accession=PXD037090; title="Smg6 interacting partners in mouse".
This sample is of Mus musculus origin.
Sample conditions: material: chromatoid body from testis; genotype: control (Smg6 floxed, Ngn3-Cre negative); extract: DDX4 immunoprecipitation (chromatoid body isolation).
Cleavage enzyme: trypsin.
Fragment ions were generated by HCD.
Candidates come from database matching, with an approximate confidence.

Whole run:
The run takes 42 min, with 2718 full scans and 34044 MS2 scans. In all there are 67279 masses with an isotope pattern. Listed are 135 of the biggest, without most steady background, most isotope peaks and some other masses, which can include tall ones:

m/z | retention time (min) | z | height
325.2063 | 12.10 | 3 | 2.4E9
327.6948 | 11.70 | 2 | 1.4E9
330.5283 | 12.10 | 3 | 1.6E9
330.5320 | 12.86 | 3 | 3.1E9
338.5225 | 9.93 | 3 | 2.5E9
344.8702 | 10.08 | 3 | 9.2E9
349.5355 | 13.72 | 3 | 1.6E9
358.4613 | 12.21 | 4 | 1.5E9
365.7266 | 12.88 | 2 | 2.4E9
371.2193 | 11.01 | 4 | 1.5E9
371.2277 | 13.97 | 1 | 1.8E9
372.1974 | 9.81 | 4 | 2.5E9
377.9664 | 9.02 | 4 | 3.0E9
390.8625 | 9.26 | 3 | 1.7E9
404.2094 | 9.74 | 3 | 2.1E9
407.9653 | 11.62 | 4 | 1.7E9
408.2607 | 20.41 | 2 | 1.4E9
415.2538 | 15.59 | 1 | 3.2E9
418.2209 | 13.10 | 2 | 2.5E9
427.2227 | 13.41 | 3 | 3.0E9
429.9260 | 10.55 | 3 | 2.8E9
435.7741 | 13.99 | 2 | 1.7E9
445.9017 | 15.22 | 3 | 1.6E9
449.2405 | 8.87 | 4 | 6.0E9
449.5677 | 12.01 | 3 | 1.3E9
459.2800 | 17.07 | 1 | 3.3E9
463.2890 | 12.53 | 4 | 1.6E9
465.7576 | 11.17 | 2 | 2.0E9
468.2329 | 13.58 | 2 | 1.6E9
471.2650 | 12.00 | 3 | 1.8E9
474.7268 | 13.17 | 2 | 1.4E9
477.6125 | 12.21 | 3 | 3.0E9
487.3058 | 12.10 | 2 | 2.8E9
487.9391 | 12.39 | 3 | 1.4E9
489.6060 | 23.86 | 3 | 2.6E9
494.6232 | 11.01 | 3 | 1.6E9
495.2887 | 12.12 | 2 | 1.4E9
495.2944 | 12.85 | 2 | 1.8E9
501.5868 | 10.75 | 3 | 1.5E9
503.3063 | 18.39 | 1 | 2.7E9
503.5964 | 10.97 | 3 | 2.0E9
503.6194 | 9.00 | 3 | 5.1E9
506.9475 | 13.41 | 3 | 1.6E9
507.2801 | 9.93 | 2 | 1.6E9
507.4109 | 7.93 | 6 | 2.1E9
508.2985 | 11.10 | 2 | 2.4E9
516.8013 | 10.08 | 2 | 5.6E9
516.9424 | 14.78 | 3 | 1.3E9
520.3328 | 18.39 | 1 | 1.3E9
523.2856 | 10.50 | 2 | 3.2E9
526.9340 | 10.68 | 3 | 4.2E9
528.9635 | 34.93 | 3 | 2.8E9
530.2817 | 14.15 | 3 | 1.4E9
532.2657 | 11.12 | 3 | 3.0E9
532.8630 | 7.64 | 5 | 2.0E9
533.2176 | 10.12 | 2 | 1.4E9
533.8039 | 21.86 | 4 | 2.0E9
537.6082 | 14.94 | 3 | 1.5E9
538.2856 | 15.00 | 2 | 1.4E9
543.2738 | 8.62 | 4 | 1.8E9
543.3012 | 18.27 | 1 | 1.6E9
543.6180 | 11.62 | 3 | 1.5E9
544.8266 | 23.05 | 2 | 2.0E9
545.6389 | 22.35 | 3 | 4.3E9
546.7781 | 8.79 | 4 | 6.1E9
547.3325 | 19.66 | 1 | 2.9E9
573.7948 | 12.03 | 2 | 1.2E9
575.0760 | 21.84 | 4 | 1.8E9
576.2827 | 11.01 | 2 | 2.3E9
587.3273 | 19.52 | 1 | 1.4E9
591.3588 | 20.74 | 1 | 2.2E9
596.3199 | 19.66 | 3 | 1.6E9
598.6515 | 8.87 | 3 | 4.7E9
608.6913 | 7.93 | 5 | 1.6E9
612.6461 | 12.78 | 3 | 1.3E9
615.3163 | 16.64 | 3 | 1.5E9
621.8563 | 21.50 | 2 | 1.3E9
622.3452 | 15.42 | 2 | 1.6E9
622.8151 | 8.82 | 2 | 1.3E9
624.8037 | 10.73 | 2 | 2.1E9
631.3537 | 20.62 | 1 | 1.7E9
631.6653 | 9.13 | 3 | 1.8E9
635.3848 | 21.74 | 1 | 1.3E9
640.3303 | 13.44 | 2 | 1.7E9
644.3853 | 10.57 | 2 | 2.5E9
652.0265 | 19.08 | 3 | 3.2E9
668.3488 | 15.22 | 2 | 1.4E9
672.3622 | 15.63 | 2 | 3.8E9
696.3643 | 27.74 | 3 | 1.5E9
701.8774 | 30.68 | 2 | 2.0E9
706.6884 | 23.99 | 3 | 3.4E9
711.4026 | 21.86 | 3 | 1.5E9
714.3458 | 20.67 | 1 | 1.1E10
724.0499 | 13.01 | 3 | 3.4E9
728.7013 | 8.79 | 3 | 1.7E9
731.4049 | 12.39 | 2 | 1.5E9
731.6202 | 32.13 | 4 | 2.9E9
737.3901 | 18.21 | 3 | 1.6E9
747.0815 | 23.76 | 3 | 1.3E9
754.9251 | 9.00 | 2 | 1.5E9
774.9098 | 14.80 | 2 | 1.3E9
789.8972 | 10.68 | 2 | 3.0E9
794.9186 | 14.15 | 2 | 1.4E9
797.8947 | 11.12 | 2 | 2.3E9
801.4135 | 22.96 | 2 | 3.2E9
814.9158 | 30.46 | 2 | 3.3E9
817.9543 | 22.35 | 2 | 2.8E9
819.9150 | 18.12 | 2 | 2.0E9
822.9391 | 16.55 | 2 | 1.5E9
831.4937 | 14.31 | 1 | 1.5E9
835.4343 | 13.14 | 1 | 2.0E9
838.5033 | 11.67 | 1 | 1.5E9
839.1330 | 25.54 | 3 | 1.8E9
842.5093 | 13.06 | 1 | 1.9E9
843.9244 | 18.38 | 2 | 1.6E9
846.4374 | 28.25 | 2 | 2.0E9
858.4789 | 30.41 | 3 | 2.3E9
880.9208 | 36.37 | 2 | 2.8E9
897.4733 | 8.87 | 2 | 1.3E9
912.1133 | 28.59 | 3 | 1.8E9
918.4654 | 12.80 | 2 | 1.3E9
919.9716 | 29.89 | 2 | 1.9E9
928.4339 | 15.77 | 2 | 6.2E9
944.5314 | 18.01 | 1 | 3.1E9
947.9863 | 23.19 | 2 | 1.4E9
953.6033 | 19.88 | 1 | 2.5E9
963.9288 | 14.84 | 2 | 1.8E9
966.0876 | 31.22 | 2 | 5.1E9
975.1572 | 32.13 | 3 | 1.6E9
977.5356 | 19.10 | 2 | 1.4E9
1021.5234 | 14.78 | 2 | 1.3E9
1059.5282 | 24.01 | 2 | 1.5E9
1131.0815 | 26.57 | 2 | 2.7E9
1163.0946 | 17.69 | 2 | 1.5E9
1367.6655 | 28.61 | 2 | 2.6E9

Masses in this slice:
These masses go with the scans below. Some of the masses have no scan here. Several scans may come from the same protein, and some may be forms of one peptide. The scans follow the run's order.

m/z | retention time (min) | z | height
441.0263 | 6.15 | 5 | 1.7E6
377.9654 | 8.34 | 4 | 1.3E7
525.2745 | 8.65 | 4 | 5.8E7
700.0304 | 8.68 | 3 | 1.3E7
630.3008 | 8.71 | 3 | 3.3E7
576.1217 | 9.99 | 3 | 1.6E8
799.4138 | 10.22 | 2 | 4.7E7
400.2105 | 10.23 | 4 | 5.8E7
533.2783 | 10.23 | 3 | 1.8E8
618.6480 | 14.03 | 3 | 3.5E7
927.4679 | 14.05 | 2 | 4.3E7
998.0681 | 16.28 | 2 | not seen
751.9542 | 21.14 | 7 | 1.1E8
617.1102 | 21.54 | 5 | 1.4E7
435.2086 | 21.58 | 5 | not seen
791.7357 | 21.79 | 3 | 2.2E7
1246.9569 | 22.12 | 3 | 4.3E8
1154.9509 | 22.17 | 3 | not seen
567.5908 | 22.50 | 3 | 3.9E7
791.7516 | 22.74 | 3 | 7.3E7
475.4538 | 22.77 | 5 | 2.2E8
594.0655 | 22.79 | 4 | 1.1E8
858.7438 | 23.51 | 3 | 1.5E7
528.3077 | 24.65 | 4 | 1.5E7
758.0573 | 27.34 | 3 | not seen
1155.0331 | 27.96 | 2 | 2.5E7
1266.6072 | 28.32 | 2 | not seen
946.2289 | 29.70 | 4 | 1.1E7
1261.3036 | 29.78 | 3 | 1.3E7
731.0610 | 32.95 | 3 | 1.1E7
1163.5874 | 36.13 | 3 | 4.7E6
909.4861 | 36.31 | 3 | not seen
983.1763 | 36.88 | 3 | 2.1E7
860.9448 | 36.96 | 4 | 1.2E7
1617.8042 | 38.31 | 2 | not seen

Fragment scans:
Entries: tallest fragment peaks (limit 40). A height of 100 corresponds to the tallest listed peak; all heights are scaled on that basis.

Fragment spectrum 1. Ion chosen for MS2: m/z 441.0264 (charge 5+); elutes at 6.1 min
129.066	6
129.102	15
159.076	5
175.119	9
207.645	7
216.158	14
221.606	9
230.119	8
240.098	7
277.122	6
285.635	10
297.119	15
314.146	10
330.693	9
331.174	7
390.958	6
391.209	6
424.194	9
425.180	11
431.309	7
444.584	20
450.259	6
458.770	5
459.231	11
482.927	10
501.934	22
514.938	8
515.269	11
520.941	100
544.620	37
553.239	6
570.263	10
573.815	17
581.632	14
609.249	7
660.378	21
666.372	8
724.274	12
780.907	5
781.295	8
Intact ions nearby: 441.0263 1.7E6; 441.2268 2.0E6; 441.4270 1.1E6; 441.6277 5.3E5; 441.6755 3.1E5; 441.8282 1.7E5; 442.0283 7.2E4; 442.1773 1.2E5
Putative peptide: not identified

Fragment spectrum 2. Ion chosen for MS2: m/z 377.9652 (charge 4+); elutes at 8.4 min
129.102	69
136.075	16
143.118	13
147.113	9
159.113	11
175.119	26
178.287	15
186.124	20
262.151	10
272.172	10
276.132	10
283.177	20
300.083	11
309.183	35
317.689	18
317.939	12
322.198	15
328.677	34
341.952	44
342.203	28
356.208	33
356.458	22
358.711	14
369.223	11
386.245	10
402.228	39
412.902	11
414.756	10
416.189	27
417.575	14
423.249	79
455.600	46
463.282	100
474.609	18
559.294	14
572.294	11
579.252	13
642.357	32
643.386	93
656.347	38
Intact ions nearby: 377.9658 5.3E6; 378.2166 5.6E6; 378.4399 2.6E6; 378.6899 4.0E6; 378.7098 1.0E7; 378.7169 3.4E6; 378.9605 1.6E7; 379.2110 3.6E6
Putative peptide: no reliable match

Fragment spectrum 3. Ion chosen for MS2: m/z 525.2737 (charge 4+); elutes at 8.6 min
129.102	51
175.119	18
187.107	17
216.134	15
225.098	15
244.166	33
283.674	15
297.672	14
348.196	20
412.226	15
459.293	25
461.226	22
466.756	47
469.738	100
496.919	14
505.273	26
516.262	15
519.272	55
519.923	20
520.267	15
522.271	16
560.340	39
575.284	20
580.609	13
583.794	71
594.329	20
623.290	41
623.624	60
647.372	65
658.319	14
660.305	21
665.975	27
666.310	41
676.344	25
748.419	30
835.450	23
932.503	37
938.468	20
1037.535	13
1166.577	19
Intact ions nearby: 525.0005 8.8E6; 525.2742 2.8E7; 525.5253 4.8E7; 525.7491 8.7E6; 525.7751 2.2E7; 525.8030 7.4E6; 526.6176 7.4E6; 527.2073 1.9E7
Putative peptide: KTHNLTQDVEPSTSTSKPK (almost certain)
Protein: NFX-like protein (1700019M22Rik, Q9DA62)
Ions assigned:
129.102: y1-H2O+
216.134: int(SK)
244.166: y2+
297.672: b5++
348.196: b6++
412.226: b7++
459.293: y4+
461.226: b8-NH3++
466.756: y9++
469.738: b8++
519.272: b9++
522.271: y10-H2O++
560.340: y5+
575.284: b10-NH3++
583.794: b10++
647.372: y6+
748.419: y7+
835.450: y8+
932.503: y9+
938.468: b8+
1037.535: b9+
1166.577: b10+

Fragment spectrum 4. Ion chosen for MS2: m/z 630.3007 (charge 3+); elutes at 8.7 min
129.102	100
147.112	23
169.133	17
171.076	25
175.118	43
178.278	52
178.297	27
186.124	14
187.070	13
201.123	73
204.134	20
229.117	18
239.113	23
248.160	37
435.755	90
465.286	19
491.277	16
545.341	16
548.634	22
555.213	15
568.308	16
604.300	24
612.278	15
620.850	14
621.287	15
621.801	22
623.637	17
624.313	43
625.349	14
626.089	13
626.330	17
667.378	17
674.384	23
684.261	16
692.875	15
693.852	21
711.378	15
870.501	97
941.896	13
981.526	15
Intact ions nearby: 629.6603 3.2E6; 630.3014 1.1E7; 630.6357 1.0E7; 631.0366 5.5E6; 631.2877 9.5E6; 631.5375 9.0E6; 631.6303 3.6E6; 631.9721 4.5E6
Putative peptide: QSGDGQESTEPVENKVGK (highly likely)
Protein: Protein CASC3 (Casc3, Q8K3W3)
Ions assigned:
129.102: y1-H2O+
147.112: y1+
186.124: y2-H2O+
204.134: y2+
435.755: y8++
545.341: y5+
555.213: b6-H2O+
568.308: int(PVENK)
667.378: int(PVENKV)
674.384: y6+
684.261: b7-H2O+
870.501: y8+
981.526: y9-H2O+

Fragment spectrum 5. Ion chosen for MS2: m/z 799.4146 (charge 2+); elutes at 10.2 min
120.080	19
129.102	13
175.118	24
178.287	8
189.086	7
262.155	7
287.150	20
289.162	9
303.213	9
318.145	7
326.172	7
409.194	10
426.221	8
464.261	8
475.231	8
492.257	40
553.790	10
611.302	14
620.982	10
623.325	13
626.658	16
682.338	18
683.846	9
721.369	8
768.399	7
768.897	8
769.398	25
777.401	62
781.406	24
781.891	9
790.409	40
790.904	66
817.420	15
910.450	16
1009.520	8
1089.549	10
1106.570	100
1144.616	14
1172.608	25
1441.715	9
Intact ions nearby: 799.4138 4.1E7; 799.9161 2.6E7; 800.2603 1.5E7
Putative peptide: TSFRPVEVAGQHGGR (almost certain)
Protein: Protein CASC3 (Casc3, Q8K3W3)
Ions assigned:
120.080: F immonium
175.118: y1+
189.086: b2+
289.162: y3+
318.145: b3-H2O+
326.172: int(PVE)
409.194: y4-NH3+
426.221: y4+
464.261: a4+
475.231: b4-NH3+
492.257: b4+
553.790: y11++
611.302: y6+
623.325: y12-NH3++
682.338: y7+
683.846: b13++
781.406: y8+
790.409: precursor-H2O++
790.904: precursor-NH3++
817.420: b7+
910.450: y9+
1009.520: y10+
1089.549: y11-NH3+
1106.570: y11+
1144.616: a11+
1172.608: b11+

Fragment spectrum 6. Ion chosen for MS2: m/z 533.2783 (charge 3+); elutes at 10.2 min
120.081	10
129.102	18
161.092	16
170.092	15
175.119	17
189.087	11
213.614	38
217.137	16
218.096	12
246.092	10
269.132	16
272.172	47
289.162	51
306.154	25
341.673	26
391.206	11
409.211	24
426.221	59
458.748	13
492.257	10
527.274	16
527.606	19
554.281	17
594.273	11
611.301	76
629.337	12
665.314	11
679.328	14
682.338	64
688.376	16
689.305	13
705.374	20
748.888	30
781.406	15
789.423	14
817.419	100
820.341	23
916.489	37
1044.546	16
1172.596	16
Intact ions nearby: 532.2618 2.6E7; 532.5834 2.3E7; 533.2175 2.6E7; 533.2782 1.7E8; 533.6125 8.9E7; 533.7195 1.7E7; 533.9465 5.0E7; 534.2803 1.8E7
Same neutral mass as scan 5, in a different charge state and at about the same time. Shared peaks include that scan's b7+, b11+, y1+, y3+, y4+, y6+, y7+ and y8+.
Putative peptide: TSFRPVEVAGQHGGR (almost certain)
Protein: Protein CASC3 (Casc3, Q8K3W3)
Ions assigned:
120.081: F immonium
161.092: a2+
175.119: y1+
189.087: b2+
213.614: y4++
269.132: y5-NH3++
289.162: y3+
306.154: y6++
341.673: y7++
391.206: y8++
409.211: b7++
426.221: y4+
458.748: b8++
492.257: b4+
527.274: precursor-H2O+++
527.606: precursor-NH3+++
554.281: y5+
594.273: y6-NH3+
611.301: y6+
665.314: y7-NH3+
682.338: y7+
688.376: b6+
705.374: y13++
748.888: y14++
781.406: y8+
789.423: a7+
817.419: b7+
916.489: b8+
1044.546: b10+
1172.596: b11+

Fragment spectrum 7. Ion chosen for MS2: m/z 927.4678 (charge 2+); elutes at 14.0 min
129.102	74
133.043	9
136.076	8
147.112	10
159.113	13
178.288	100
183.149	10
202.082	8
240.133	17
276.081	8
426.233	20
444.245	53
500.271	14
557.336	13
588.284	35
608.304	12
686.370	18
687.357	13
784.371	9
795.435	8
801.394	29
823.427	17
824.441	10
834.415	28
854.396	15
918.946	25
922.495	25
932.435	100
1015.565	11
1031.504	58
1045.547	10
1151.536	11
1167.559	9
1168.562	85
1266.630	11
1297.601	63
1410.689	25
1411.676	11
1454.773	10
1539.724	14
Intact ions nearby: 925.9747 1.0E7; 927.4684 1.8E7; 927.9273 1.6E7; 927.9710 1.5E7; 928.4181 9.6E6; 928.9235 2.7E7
Putative peptide: SVKEIEHVMNVGNQNR (almost certain)
Protein: Kinesin-like protein KIF3B (Kif3b, Q61771)
Ions assigned:
159.113: a2+
426.233: b4-H2O+
444.245: b4+
500.271: int(KEIE)
588.284: y5+
686.370: b6+
687.357: y6+
784.371: y7-NH3+
795.435: a7+
801.394: y7+
823.427: b7+
834.415: y14++
918.946: precursor-NH3++
922.495: b8+
932.435: y8+
1031.504: y9+
1151.536: y10-NH3+
1168.562: y10+
1297.601: y11+
1410.689: y12+
1539.724: y13+

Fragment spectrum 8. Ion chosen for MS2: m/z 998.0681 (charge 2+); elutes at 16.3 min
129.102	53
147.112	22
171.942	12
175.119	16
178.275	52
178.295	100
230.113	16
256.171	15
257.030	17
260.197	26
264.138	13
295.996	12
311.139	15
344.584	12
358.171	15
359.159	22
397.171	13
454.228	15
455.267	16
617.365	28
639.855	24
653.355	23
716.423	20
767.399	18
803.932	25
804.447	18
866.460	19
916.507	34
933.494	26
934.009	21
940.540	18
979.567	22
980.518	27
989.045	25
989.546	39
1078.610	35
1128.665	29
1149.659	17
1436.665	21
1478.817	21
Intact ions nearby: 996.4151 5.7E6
Putative peptide: KKMQHNVLVAEVTQQLK at M+1 (almost certain)
Protein: Cullin-3 (Cul3, Q9JLV5)
Ions assigned:
129.102: y1-H2O+
147.112: y1+
230.113: int(TQ)
260.197: y2+
358.171: int(TQQ)
617.365: y5+
639.855: b11++
653.355: b5+
716.423: y6+
767.399: b6+
803.932: b14++
866.460: b7+
916.507: y8+
979.567: b8+
989.045: precursor-NH3++
989.546: precursor-NH3++ iso1
1078.610: b9+
1128.665: y10+
1149.659: b10+
1478.817: b13+

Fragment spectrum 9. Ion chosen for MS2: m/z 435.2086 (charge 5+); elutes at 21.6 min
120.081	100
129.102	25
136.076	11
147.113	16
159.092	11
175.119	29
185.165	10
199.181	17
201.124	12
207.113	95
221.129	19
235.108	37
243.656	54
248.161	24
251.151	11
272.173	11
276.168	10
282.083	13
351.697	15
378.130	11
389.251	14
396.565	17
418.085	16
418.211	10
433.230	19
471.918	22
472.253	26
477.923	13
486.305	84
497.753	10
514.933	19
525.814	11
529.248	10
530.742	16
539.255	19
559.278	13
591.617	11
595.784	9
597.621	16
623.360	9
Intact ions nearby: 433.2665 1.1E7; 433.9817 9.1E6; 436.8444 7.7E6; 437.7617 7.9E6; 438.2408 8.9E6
Putative peptide: SFFDDEEDHWKLHPITR (almost certain)
Protein: Kinesin-like protein KIF3B (Kif3b, Q61771)
Ions assigned:
120.081: F immonium
159.092: W immonium
175.119: y1+
207.113: a2+
235.108: b2+
243.656: y4++
251.151: int(LH)
276.168: y2+
378.130: int(FDD)
389.251: y3+
396.565: y9+++
477.923: y11+++
486.305: y4+
525.814: y8++
559.278: y13+++
597.621: y14+++
623.360: y5+

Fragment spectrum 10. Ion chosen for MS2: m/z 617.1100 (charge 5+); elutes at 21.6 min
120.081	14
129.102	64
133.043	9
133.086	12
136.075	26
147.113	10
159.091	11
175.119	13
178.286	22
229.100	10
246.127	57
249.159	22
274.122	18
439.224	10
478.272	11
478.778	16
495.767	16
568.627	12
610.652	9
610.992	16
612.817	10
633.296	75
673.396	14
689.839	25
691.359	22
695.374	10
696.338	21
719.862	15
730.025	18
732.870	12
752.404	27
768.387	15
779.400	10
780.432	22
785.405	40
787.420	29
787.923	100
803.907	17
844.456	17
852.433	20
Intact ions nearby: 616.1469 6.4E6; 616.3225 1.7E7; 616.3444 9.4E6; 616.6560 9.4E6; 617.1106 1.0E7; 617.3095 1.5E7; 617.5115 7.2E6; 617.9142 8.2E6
Putative peptide: NRPSHVWLC[Carbamidomethyl]DLPAASLNDHLPQHTFR (highly likely)
Protein: Geranylgeranyl transferase type-2 subunit alpha (Rabggta, Q9JHK4)
Ions assigned:
120.081: F immonium
133.043: C(cam) immonium
159.091: W immonium
175.119: y1+
439.224: b7++
495.767: b8++
568.627: y15+++
633.296: b10++
689.839: b11++
691.359: b6+
732.870: y12++
768.387: y13++
785.405: y6+
803.907: y14++
852.433: y15++

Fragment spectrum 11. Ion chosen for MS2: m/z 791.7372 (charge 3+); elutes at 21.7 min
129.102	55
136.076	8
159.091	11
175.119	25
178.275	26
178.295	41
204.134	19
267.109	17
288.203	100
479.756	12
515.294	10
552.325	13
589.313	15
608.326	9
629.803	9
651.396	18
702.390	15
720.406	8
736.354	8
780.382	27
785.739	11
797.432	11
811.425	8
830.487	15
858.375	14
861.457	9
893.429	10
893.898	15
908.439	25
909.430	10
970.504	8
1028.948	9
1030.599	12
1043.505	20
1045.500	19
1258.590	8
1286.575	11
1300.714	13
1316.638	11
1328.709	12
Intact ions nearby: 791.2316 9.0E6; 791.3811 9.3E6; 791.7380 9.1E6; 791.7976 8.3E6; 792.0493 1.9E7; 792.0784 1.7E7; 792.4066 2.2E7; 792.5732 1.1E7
Putative peptide: RGPQLVC[Carbamidomethyl]TGSDDGTVKLWDIR (almost certain)
Protein: U5 small nuclear ribonucleoprotein 40 kDa protein (Snrnp40, Q6PE01)
Ions assigned:
159.091: W immonium
175.119: y1+
288.203: y2+
552.325: b5+
589.313: y4+
651.396: b6+
702.390: y5+
785.739: precursor-H2O+++
811.425: b7+
830.487: y6+
1030.599: y8+
1043.505: b19++
1258.590: a12+
1286.575: b12+

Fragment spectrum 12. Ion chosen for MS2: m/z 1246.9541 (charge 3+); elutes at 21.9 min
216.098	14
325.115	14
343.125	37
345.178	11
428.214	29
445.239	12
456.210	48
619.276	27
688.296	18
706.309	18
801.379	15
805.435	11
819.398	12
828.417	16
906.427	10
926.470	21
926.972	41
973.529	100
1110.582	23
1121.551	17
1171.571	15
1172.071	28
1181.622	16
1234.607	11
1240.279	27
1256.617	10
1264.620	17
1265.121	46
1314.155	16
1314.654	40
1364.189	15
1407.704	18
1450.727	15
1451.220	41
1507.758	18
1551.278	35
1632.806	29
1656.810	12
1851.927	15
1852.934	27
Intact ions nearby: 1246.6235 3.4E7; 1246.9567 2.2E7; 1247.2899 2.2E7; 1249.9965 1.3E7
Putative peptide: unassigned

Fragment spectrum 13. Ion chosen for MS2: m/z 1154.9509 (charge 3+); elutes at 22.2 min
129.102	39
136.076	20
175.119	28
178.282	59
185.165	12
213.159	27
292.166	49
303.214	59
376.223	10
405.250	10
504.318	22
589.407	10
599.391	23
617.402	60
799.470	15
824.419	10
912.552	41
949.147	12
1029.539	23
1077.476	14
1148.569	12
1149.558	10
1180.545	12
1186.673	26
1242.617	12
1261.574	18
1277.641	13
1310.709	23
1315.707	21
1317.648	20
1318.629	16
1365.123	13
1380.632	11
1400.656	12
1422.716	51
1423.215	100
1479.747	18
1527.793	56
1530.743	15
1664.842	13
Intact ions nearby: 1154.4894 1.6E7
Putative peptide: VLYKLPGHAGSIN[Deamidated]EVAFHPDEPIILSASSDKR at M+1 (about even); or VLYKLPGHAGSINEVAFHPDEPIILSASSDKR at M+2 (about even)
The 1 Da shift has two readings: isotope or deamidation.
Protein: U5 small nuclear ribonucleoprotein 40 kDa protein (Snrnp40, Q6PE01)
Ions assigned for the leading candidate:
136.076: Y immonium
175.119: y1+
185.165: a2+
213.159: b2+
292.166: int(YK)
303.214: y2+
376.223: b3+
405.250: int(LYK)
504.318: b4+
589.407: a5+
599.391: b5-H2O+
617.402: b5+
824.419: y15-NH3++
1029.539: y29+++
1186.673: y11+
1277.641: y24++
1315.707: y12+
1423.215: y27++
1479.747: y28++
1527.793: y14+
1664.842: y15+

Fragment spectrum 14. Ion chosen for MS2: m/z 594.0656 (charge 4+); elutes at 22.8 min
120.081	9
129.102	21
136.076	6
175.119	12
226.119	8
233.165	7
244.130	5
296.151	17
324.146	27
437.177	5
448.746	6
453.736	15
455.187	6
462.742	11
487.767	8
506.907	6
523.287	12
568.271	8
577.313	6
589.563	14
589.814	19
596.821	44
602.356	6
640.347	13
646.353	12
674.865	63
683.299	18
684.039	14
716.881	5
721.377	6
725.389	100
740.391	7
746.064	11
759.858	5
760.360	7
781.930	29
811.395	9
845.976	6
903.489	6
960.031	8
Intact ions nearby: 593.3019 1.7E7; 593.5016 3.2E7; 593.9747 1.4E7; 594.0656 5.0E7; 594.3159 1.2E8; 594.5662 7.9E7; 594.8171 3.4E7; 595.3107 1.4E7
Putative peptide: HWMLDKLTGVFAPRPSAGPHR (almost certain)
Protein: 40S ribosomal protein S4 (Rps4l, Q3V1Z5)
Ions assigned:
120.081: F immonium
175.119: y1+
226.119: int(AGP)
244.130: int(DK)
296.151: a2+
324.146: b2+
437.177: b3-H2O+
453.736: b7-H2O++
455.187: b3+
462.742: b7++
487.767: y9++
523.287: y10++
568.271: b4+
589.563: precursor-H2O++++
589.814: precursor-NH3++++
596.821: y11++
646.353: y12++
674.865: y13++
683.299: b5+
684.039: y19+++
716.881: y14-NH3++
721.377: y7+
725.389: y14++
746.064: y20+++
781.930: y15++
811.395: b6+
845.976: y16++
903.489: y17++
960.031: y18++

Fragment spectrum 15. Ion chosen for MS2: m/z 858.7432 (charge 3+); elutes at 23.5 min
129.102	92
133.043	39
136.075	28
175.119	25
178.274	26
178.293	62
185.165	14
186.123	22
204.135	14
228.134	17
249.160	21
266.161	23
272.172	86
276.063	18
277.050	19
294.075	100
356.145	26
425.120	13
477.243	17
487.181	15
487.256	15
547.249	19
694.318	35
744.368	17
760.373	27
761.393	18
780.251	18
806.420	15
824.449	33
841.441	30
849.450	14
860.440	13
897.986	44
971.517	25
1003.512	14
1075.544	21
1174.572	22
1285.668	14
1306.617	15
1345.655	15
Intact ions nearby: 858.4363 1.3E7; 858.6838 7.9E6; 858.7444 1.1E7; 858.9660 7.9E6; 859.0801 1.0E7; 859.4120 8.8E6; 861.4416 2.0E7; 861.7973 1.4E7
Putative peptide: HKLQMSVPGILNPHEIPEEMC[Carbamidomethyl]D (highly likely)
Protein: Exportin-1 (Xpo1, Q6P5F9)
Ions assigned:
133.043: C(cam) immonium
266.161: b2+
276.063: y2-H2O+
294.075: y2+
356.145: int(PEE)
425.120: y3+
477.243: int(PHEI)
487.181: int(PEEM)
780.251: y6+
806.420: b7-H2O+
824.449: b7+
841.441: b15++
897.986: b16++
1075.544: b19++

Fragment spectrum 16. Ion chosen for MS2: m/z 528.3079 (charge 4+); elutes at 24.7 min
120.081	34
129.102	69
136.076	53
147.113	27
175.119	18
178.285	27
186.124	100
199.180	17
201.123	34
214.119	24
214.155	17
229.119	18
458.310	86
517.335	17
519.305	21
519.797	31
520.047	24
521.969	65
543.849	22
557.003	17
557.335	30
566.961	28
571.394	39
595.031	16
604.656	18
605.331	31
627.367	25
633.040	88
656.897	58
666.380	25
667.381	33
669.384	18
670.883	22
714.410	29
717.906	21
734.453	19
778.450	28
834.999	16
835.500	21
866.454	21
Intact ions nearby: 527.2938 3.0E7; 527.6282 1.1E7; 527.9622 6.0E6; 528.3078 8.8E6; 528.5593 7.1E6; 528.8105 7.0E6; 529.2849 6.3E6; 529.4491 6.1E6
Putative peptide: NVDILKDPETVKQLGSILK (highly likely)
Protein: Exportin-1 (Xpo1, Q6P5F9)
Ions assigned:
129.102: y1-H2O+
147.113: y1+
186.124: a2+
214.119: b2+
517.335: y5+
519.305: y14+++
543.849: y10++
557.003: y15+++
557.335: y15+++ iso1
633.040: y17+++
656.897: y12++
666.380: b6-NH3+
714.410: y13++
834.999: y15++
835.500: y15++ iso1

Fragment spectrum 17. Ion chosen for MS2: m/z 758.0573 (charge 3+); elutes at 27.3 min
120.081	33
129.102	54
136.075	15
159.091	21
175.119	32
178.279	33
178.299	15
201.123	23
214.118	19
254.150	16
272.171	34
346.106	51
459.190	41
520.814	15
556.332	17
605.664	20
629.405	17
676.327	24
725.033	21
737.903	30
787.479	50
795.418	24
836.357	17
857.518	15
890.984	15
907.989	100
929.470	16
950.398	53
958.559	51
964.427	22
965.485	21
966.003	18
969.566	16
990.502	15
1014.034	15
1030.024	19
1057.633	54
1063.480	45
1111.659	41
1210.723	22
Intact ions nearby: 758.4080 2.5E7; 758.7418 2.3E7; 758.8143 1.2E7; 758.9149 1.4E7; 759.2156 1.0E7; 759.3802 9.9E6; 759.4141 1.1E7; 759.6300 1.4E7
Putative peptide: VNEDPKDALLREFQEEIAR (highly likely)
Protein: Kinesin-like protein KIF3B (Kif3b, Q61771)
Ions assigned:
120.081: F immonium
175.119: y1+
214.118: b2+
725.033: y18+++
737.903: y12++
795.418: y13++
907.989: y15++
1030.024: y17++

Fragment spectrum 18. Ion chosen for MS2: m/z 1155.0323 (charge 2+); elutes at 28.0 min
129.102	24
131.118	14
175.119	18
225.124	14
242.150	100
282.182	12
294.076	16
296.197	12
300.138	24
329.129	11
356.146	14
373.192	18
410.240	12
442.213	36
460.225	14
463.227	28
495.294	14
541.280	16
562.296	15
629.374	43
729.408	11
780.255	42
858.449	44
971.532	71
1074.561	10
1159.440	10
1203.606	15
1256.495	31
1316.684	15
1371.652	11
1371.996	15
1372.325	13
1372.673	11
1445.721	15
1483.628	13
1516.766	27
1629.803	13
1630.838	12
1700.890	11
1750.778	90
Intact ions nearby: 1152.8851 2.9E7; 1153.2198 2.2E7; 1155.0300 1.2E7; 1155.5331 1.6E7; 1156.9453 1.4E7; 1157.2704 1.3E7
Putative peptide: LQMSVPGILNPHEIPEEMC[Carbamidomethyl]D (highly likely)
Protein: Exportin-1 (Xpo1, Q6P5F9)
Ions assigned:
225.124: b2-NH3+
242.150: b2+
294.076: y2+
356.146: int(PEE)
373.192: b3+
442.213: b4-H2O+
460.225: b4+
495.294: int(PGILN)
541.280: b5-H2O+
780.255: y6+
1159.440: y9+
1256.495: y10+
1483.628: y12+
1750.778: y15+

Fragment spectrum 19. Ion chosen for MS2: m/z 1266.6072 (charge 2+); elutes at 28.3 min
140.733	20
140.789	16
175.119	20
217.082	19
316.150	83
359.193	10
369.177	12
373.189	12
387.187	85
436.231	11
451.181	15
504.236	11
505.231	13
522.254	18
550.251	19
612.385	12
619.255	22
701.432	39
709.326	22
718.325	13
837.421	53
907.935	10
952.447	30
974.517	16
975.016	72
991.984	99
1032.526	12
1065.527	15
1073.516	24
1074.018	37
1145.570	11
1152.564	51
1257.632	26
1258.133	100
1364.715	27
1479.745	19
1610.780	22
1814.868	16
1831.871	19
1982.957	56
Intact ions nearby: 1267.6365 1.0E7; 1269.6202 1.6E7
Putative peptide: TDVAYPAGFMDVISIDKSGENFR (almost certain)
Protein: 40S ribosomal protein S4 (Rps4l, Q3V1Z5)
Ions assigned:
175.119: y1+
217.082: b2+
316.150: b3+
359.193: a4+
369.177: b4-H2O+
373.189: int(PAGF)
387.187: b4+
436.231: y3+
522.254: a5+
550.251: b5+
619.255: int(PAGFMD)
709.326: y6+
837.421: y7+
907.935: y16++
952.447: y8+
991.984: y18++
1065.527: y9+
1073.516: y19++
1074.018: y19++ iso1
1152.564: y10+
1364.715: y12+
1479.745: y13+
1610.780: y14+
1814.868: y16+
1982.957: y18+

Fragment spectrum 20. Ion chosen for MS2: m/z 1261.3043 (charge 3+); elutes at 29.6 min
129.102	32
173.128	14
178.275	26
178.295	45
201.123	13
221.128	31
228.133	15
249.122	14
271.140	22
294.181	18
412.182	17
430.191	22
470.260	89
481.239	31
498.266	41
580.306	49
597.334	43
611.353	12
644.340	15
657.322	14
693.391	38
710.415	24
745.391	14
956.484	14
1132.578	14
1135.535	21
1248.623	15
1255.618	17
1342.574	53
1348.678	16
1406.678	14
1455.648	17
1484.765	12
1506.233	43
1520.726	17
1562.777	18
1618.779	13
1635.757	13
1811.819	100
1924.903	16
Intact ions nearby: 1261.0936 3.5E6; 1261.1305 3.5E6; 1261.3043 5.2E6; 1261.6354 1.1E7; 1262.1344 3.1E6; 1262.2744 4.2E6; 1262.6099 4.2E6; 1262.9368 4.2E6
Putative peptide: VNDTVQISLDSGKITDAIKFDTGNLC[Carbamidomethyl]MVTGGANLGR at M+1 (highly likely)
Protein: 40S ribosomal protein S4 (Rps4l, Q3V1Z5)
Ions assigned:
412.182: b4-H2O+
430.191: b4+
644.340: y7+
657.322: b6+
745.391: y8+
1135.535: y11+
1248.623: y12+
1348.678: y26++
1506.233: y29++
1520.726: y15+
1562.777: y30++
1635.757: y16+

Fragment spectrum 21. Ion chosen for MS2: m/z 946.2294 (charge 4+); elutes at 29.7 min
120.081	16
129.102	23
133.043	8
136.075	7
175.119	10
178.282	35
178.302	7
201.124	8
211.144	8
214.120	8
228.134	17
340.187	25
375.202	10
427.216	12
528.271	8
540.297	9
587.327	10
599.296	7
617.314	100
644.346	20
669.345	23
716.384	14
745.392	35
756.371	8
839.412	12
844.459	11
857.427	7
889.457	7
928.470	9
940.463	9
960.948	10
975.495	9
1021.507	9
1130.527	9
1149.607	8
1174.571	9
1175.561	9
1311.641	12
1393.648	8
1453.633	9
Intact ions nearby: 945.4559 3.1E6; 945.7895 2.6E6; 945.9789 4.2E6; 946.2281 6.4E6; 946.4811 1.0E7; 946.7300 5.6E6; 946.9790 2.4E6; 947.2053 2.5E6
Putative peptide: VNDTVQISLDSGKITDAIKFDTGNLC[Carbamidomethyl]MVTGGANLGR at M+1 (about even)
Protein: 40S ribosomal protein S4 (Rps4l, Q3V1Z5), if the peptide is right
Ions assigned:
120.081: F immonium
133.043: C(cam) immonium
175.119: y1+
214.120: b2+
587.327: y6+
644.346: y7+
745.392: y8+
839.412: b8-H2O+
844.459: y9+
857.427: b8+
975.495: y10+

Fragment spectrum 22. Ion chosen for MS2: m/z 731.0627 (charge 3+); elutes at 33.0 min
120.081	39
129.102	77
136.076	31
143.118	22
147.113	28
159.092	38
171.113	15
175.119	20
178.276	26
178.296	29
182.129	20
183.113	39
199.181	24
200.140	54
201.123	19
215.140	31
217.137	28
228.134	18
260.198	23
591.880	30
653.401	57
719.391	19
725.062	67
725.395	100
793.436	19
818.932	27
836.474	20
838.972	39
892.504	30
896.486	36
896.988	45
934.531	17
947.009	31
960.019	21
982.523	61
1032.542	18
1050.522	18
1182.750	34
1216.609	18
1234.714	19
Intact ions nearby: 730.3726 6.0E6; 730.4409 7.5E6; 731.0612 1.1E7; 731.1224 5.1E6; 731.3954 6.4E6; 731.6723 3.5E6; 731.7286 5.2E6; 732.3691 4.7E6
Putative peptide: QVATDSMFEPLKQTIELLK (highly likely)
Protein: Dynein axonemal heavy chain 17 (Dnah17, Q69Z23)
Ions assigned:
120.081: F immonium
129.102: y1-H2O+
143.118: int(VA-CO)
147.113: y1+
171.113: int(VA)
200.140: a2+
215.140: int(TI)
228.134: b2+
260.198: y2+
591.880: y10++
725.062: precursor-H2O+++
725.395: precursor-NH3+++
838.972: y14++
896.486: y15++
896.988: y15++ iso1
947.009: y16++
982.523: y17++
1182.750: y10+

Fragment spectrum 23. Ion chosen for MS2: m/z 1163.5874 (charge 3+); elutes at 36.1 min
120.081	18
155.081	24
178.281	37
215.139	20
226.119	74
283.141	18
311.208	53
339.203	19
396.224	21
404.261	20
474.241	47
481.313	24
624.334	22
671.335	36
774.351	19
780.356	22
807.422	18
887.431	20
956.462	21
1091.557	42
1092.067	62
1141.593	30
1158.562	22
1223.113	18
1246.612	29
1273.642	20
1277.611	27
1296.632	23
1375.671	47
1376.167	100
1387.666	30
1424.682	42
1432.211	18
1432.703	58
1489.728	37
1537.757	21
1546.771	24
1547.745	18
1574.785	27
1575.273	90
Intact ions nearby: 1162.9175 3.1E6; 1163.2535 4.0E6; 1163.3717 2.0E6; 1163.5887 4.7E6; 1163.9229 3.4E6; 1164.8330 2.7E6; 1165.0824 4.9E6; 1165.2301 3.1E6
Putative peptide: no peptide assigned

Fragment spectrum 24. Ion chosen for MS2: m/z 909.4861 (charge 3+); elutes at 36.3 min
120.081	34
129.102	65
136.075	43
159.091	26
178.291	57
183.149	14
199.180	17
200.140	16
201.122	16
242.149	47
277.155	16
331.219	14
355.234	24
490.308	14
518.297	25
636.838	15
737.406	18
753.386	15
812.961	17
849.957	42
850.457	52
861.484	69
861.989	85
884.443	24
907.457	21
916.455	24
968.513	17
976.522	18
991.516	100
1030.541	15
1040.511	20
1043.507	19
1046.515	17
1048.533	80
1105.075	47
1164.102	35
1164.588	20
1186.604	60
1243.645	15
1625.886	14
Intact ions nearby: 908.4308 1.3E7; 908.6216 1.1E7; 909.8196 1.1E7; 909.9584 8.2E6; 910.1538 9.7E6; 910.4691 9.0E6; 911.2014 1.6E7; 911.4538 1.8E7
Putative peptide: AGILYINPADLGWNPVVSSWIERR (highly likely)
Protein: Dynein axonemal heavy chain 17 (Dnah17, Q69Z23)
Ions assigned:
136.075: Y immonium
159.091: W immonium
242.149: b3+
277.155: int(LY)
331.219: y2+
355.234: b4+
518.297: b5+
849.957: y14++
850.457: y14++ iso1
916.455: y7-NH3+
991.516: y17++
1048.533: y18++
1105.075: y19++
1186.604: y20++

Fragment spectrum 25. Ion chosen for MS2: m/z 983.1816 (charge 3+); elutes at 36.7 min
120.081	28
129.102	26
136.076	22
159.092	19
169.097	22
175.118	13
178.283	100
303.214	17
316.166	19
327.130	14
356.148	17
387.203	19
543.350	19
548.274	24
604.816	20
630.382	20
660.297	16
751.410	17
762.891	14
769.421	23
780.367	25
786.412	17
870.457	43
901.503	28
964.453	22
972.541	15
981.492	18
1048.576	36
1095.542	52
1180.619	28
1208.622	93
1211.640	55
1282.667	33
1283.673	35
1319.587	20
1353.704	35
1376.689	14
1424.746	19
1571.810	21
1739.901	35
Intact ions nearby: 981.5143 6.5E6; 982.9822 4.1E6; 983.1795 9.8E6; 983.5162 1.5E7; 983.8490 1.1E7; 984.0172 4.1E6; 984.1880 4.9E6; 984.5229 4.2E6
Putative peptide: EILREQPDNIPAFAAAYFENLLEKR (almost certain)
Protein: Sperm surface protein Sp17 (Spa17, Q62252)
Ions assigned:
120.081: F immonium
136.076: Y immonium
169.097: int(PA)
175.118: y1+
303.214: y2+
316.166: int(PAF)
327.130: int(PDN)
387.203: int(PAFA)
548.274: b9++
604.816: b10++
751.410: b6-H2O+
769.421: b6+
786.412: y13++
870.457: y15++
901.503: y7+
981.492: b8+
1048.576: y8+
1095.542: b9+
1208.622: b10+
1211.640: y9+
1282.667: y10+
1283.673: y10+ iso1
1353.704: y11+
1424.746: y12+
1571.810: y13+
1739.901: y15+
Likely also present: HLEVWDPSPEEIITSEINNLSPLSVK/3 at m/z 982.84, with y5+ 543.350, y6+ 630.382, b6+ 780.367, b8+ 964.453, b11+ 1319.587

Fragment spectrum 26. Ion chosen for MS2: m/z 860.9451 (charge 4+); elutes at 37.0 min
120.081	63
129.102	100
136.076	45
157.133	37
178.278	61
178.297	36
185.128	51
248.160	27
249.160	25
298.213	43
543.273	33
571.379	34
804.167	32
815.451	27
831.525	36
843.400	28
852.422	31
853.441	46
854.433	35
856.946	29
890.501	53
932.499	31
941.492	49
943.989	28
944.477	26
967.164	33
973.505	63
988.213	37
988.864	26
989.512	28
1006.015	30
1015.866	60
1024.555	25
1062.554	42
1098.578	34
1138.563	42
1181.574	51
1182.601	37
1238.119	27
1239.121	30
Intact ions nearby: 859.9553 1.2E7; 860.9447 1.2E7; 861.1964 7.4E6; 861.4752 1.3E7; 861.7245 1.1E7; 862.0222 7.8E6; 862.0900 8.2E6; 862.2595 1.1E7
Putative peptide: DLKADPNVLLSSSSQEVTKDLLDMIDHTSIR (about even)
Protein: Uncharacterized protein C3orf62 homolog (Q9D9C7), if the peptide is right
Ions assigned:
543.273: b5+
853.441: b8+
1181.574: y21++
1182.601: y10-H2O+
1238.119: y22++

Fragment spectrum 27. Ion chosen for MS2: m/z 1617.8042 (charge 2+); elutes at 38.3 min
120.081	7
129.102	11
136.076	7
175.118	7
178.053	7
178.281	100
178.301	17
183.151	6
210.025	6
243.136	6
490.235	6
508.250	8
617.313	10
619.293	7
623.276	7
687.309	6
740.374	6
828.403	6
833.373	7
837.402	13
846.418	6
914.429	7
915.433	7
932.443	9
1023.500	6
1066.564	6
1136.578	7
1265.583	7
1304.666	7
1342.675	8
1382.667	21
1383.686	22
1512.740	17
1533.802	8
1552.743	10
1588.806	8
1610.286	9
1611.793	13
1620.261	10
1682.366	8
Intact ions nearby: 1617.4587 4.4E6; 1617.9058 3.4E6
Putative peptide: STMVAQSQVGFIDFIVEPTFTVLTDMTEK (highly likely)
Protein: Dual specificity calcium/calmodulin-dependent 3',5'-cyclic nucleotide phosphodiesterase 1C (Pde1c, Q64338)
Ions assigned:
120.081: F immonium
129.102: y1-H2O+
490.235: b5+
508.250: y4+
623.276: y5+
687.309: b7-H2O+
833.373: b8+
837.402: y7+
914.429: b9-H2O+
915.433: b9-NH3+
932.443: b9+
1382.667: y12+

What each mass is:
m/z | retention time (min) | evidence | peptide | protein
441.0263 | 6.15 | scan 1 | unlabelled | -
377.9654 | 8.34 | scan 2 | unlabelled | -
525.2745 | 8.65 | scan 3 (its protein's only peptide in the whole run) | KTHNLTQDVEPSTSTSKPK | NFX-like protein (Q9DA62) (rests on one peptide)
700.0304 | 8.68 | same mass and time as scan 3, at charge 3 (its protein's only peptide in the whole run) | KTHNLTQDVEPSTSTSKPK | NFX-like protein (Q9DA62) (rests on one peptide)
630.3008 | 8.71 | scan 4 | QSGDGQESTEPVENKVGK | Casc3
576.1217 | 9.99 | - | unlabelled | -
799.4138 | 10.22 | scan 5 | TSFRPVEVAGQHGGR | Casc3
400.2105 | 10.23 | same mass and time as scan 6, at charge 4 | TSFRPVEVAGQHGGR | Casc3
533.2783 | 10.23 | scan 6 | TSFRPVEVAGQHGGR | Casc3
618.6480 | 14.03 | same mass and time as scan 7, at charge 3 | SVKEIEHVMNVGNQNR | Kif3b
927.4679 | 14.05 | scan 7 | SVKEIEHVMNVGNQNR | Kif3b
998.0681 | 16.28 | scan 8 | KKMQHNVLVAEVTQQLK at M+1 | Cul3
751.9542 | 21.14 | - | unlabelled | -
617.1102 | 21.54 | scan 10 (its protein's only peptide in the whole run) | NRPSHVWLC[Carbamidomethyl]DLPAASLNDHLPQHTFR | Rabggta (rests on one peptide)
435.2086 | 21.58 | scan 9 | SFFDDEEDHWKLHPITR | Kif3b
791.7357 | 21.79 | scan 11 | RGPQLVC[Carbamidomethyl]TGSDDGTVKLWDIR | Snrnp40
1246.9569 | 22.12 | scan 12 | unlabelled | -
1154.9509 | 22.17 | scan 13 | VLYKLPGHAGSIN[Deamidated]EVAFHPDEPIILSASSDKR at M+1 (uncertain) | Snrnp40
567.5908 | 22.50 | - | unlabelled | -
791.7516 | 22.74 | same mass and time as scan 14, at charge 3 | HWMLDKLTGVFAPRPSAGPHR | Rps4l
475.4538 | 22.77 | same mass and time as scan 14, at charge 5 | HWMLDKLTGVFAPRPSAGPHR | Rps4l
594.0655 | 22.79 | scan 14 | HWMLDKLTGVFAPRPSAGPHR | Rps4l
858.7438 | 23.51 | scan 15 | HKLQMSVPGILNPHEIPEEMC[Carbamidomethyl]D | Xpo1
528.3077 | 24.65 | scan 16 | NVDILKDPETVKQLGSILK | Xpo1
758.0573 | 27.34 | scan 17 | VNEDPKDALLREFQEEIAR | Kif3b
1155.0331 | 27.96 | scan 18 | LQMSVPGILNPHEIPEEMC[Carbamidomethyl]D | Xpo1
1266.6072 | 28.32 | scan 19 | TDVAYPAGFMDVISIDKSGENFR | Rps4l
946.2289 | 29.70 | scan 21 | VNDTVQISLDSGKITDAIKFDTGNLC[Carbamidomethyl]MVTGGANLGR at M+1 (uncertain) | Rps4l, if the peptide is right
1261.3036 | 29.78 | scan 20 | VNDTVQISLDSGKITDAIKFDTGNLC[Carbamidomethyl]MVTGGANLGR at M+1 | Rps4l
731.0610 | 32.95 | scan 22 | QVATDSMFEPLKQTIELLK | Dnah17
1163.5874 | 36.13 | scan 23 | unlabelled | -
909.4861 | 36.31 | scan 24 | AGILYINPADLGWNPVVSSWIERR | Dnah17
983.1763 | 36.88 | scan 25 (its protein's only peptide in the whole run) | EILREQPDNIPAFAAAYFENLLEKR | Spa17 (rests on one peptide)
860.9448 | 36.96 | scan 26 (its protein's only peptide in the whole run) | DLKADPNVLLSSSSQEVTKDLLDMIDHTSIR (uncertain) | Uncharacterized protein C3orf62 homolog (Q9D9C7), if the peptide is right (rests on one peptide)
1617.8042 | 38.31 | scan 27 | STMVAQSQVGFIDFIVEPTFTVLTDMTEK | Pde1c

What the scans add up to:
- Scans 4, 5 and 6: 2 peptides of Protein CASC3 (Casc3, Q8K3W3). These scans cover residues 144-161 and 321-335 of its 698 residues.
- Scans 7, 9 and 17: 3 peptides of Kinesin-like protein KIF3B (Kif3b, Q61771). These scans cover residues 186-201, 346-364 and 603-619 of its 747 residues.
- Scans 11 and 13: 2 peptides of U5 small nuclear ribonucleoprotein 40 kDa protein (Snrnp40, Q6PE01). These scans cover residues 163-183 and 320-351 of its 358 residues.
- Scans 14, 19 and 20: 3 peptides of 40S ribosomal protein S4 (Rps4l, Q3V1Z5). These scans cover residues 17-37, 78-100 and 156-191 of its 262 residues. Scan 21 may belong here too.
- Scans 15, 16 and 18: 3 peptides of Exportin-1 (Xpo1, Q6P5F9). These scans cover residues 675-693 and 1050-1071 of its 1071 residues.
- Scans 22 and 24: 2 peptides of Dynein axonemal heavy chain 17 (Dnah17, Q69Z23). These scans cover residues 1133-1151 and 2243-2266 of its 4481 residues.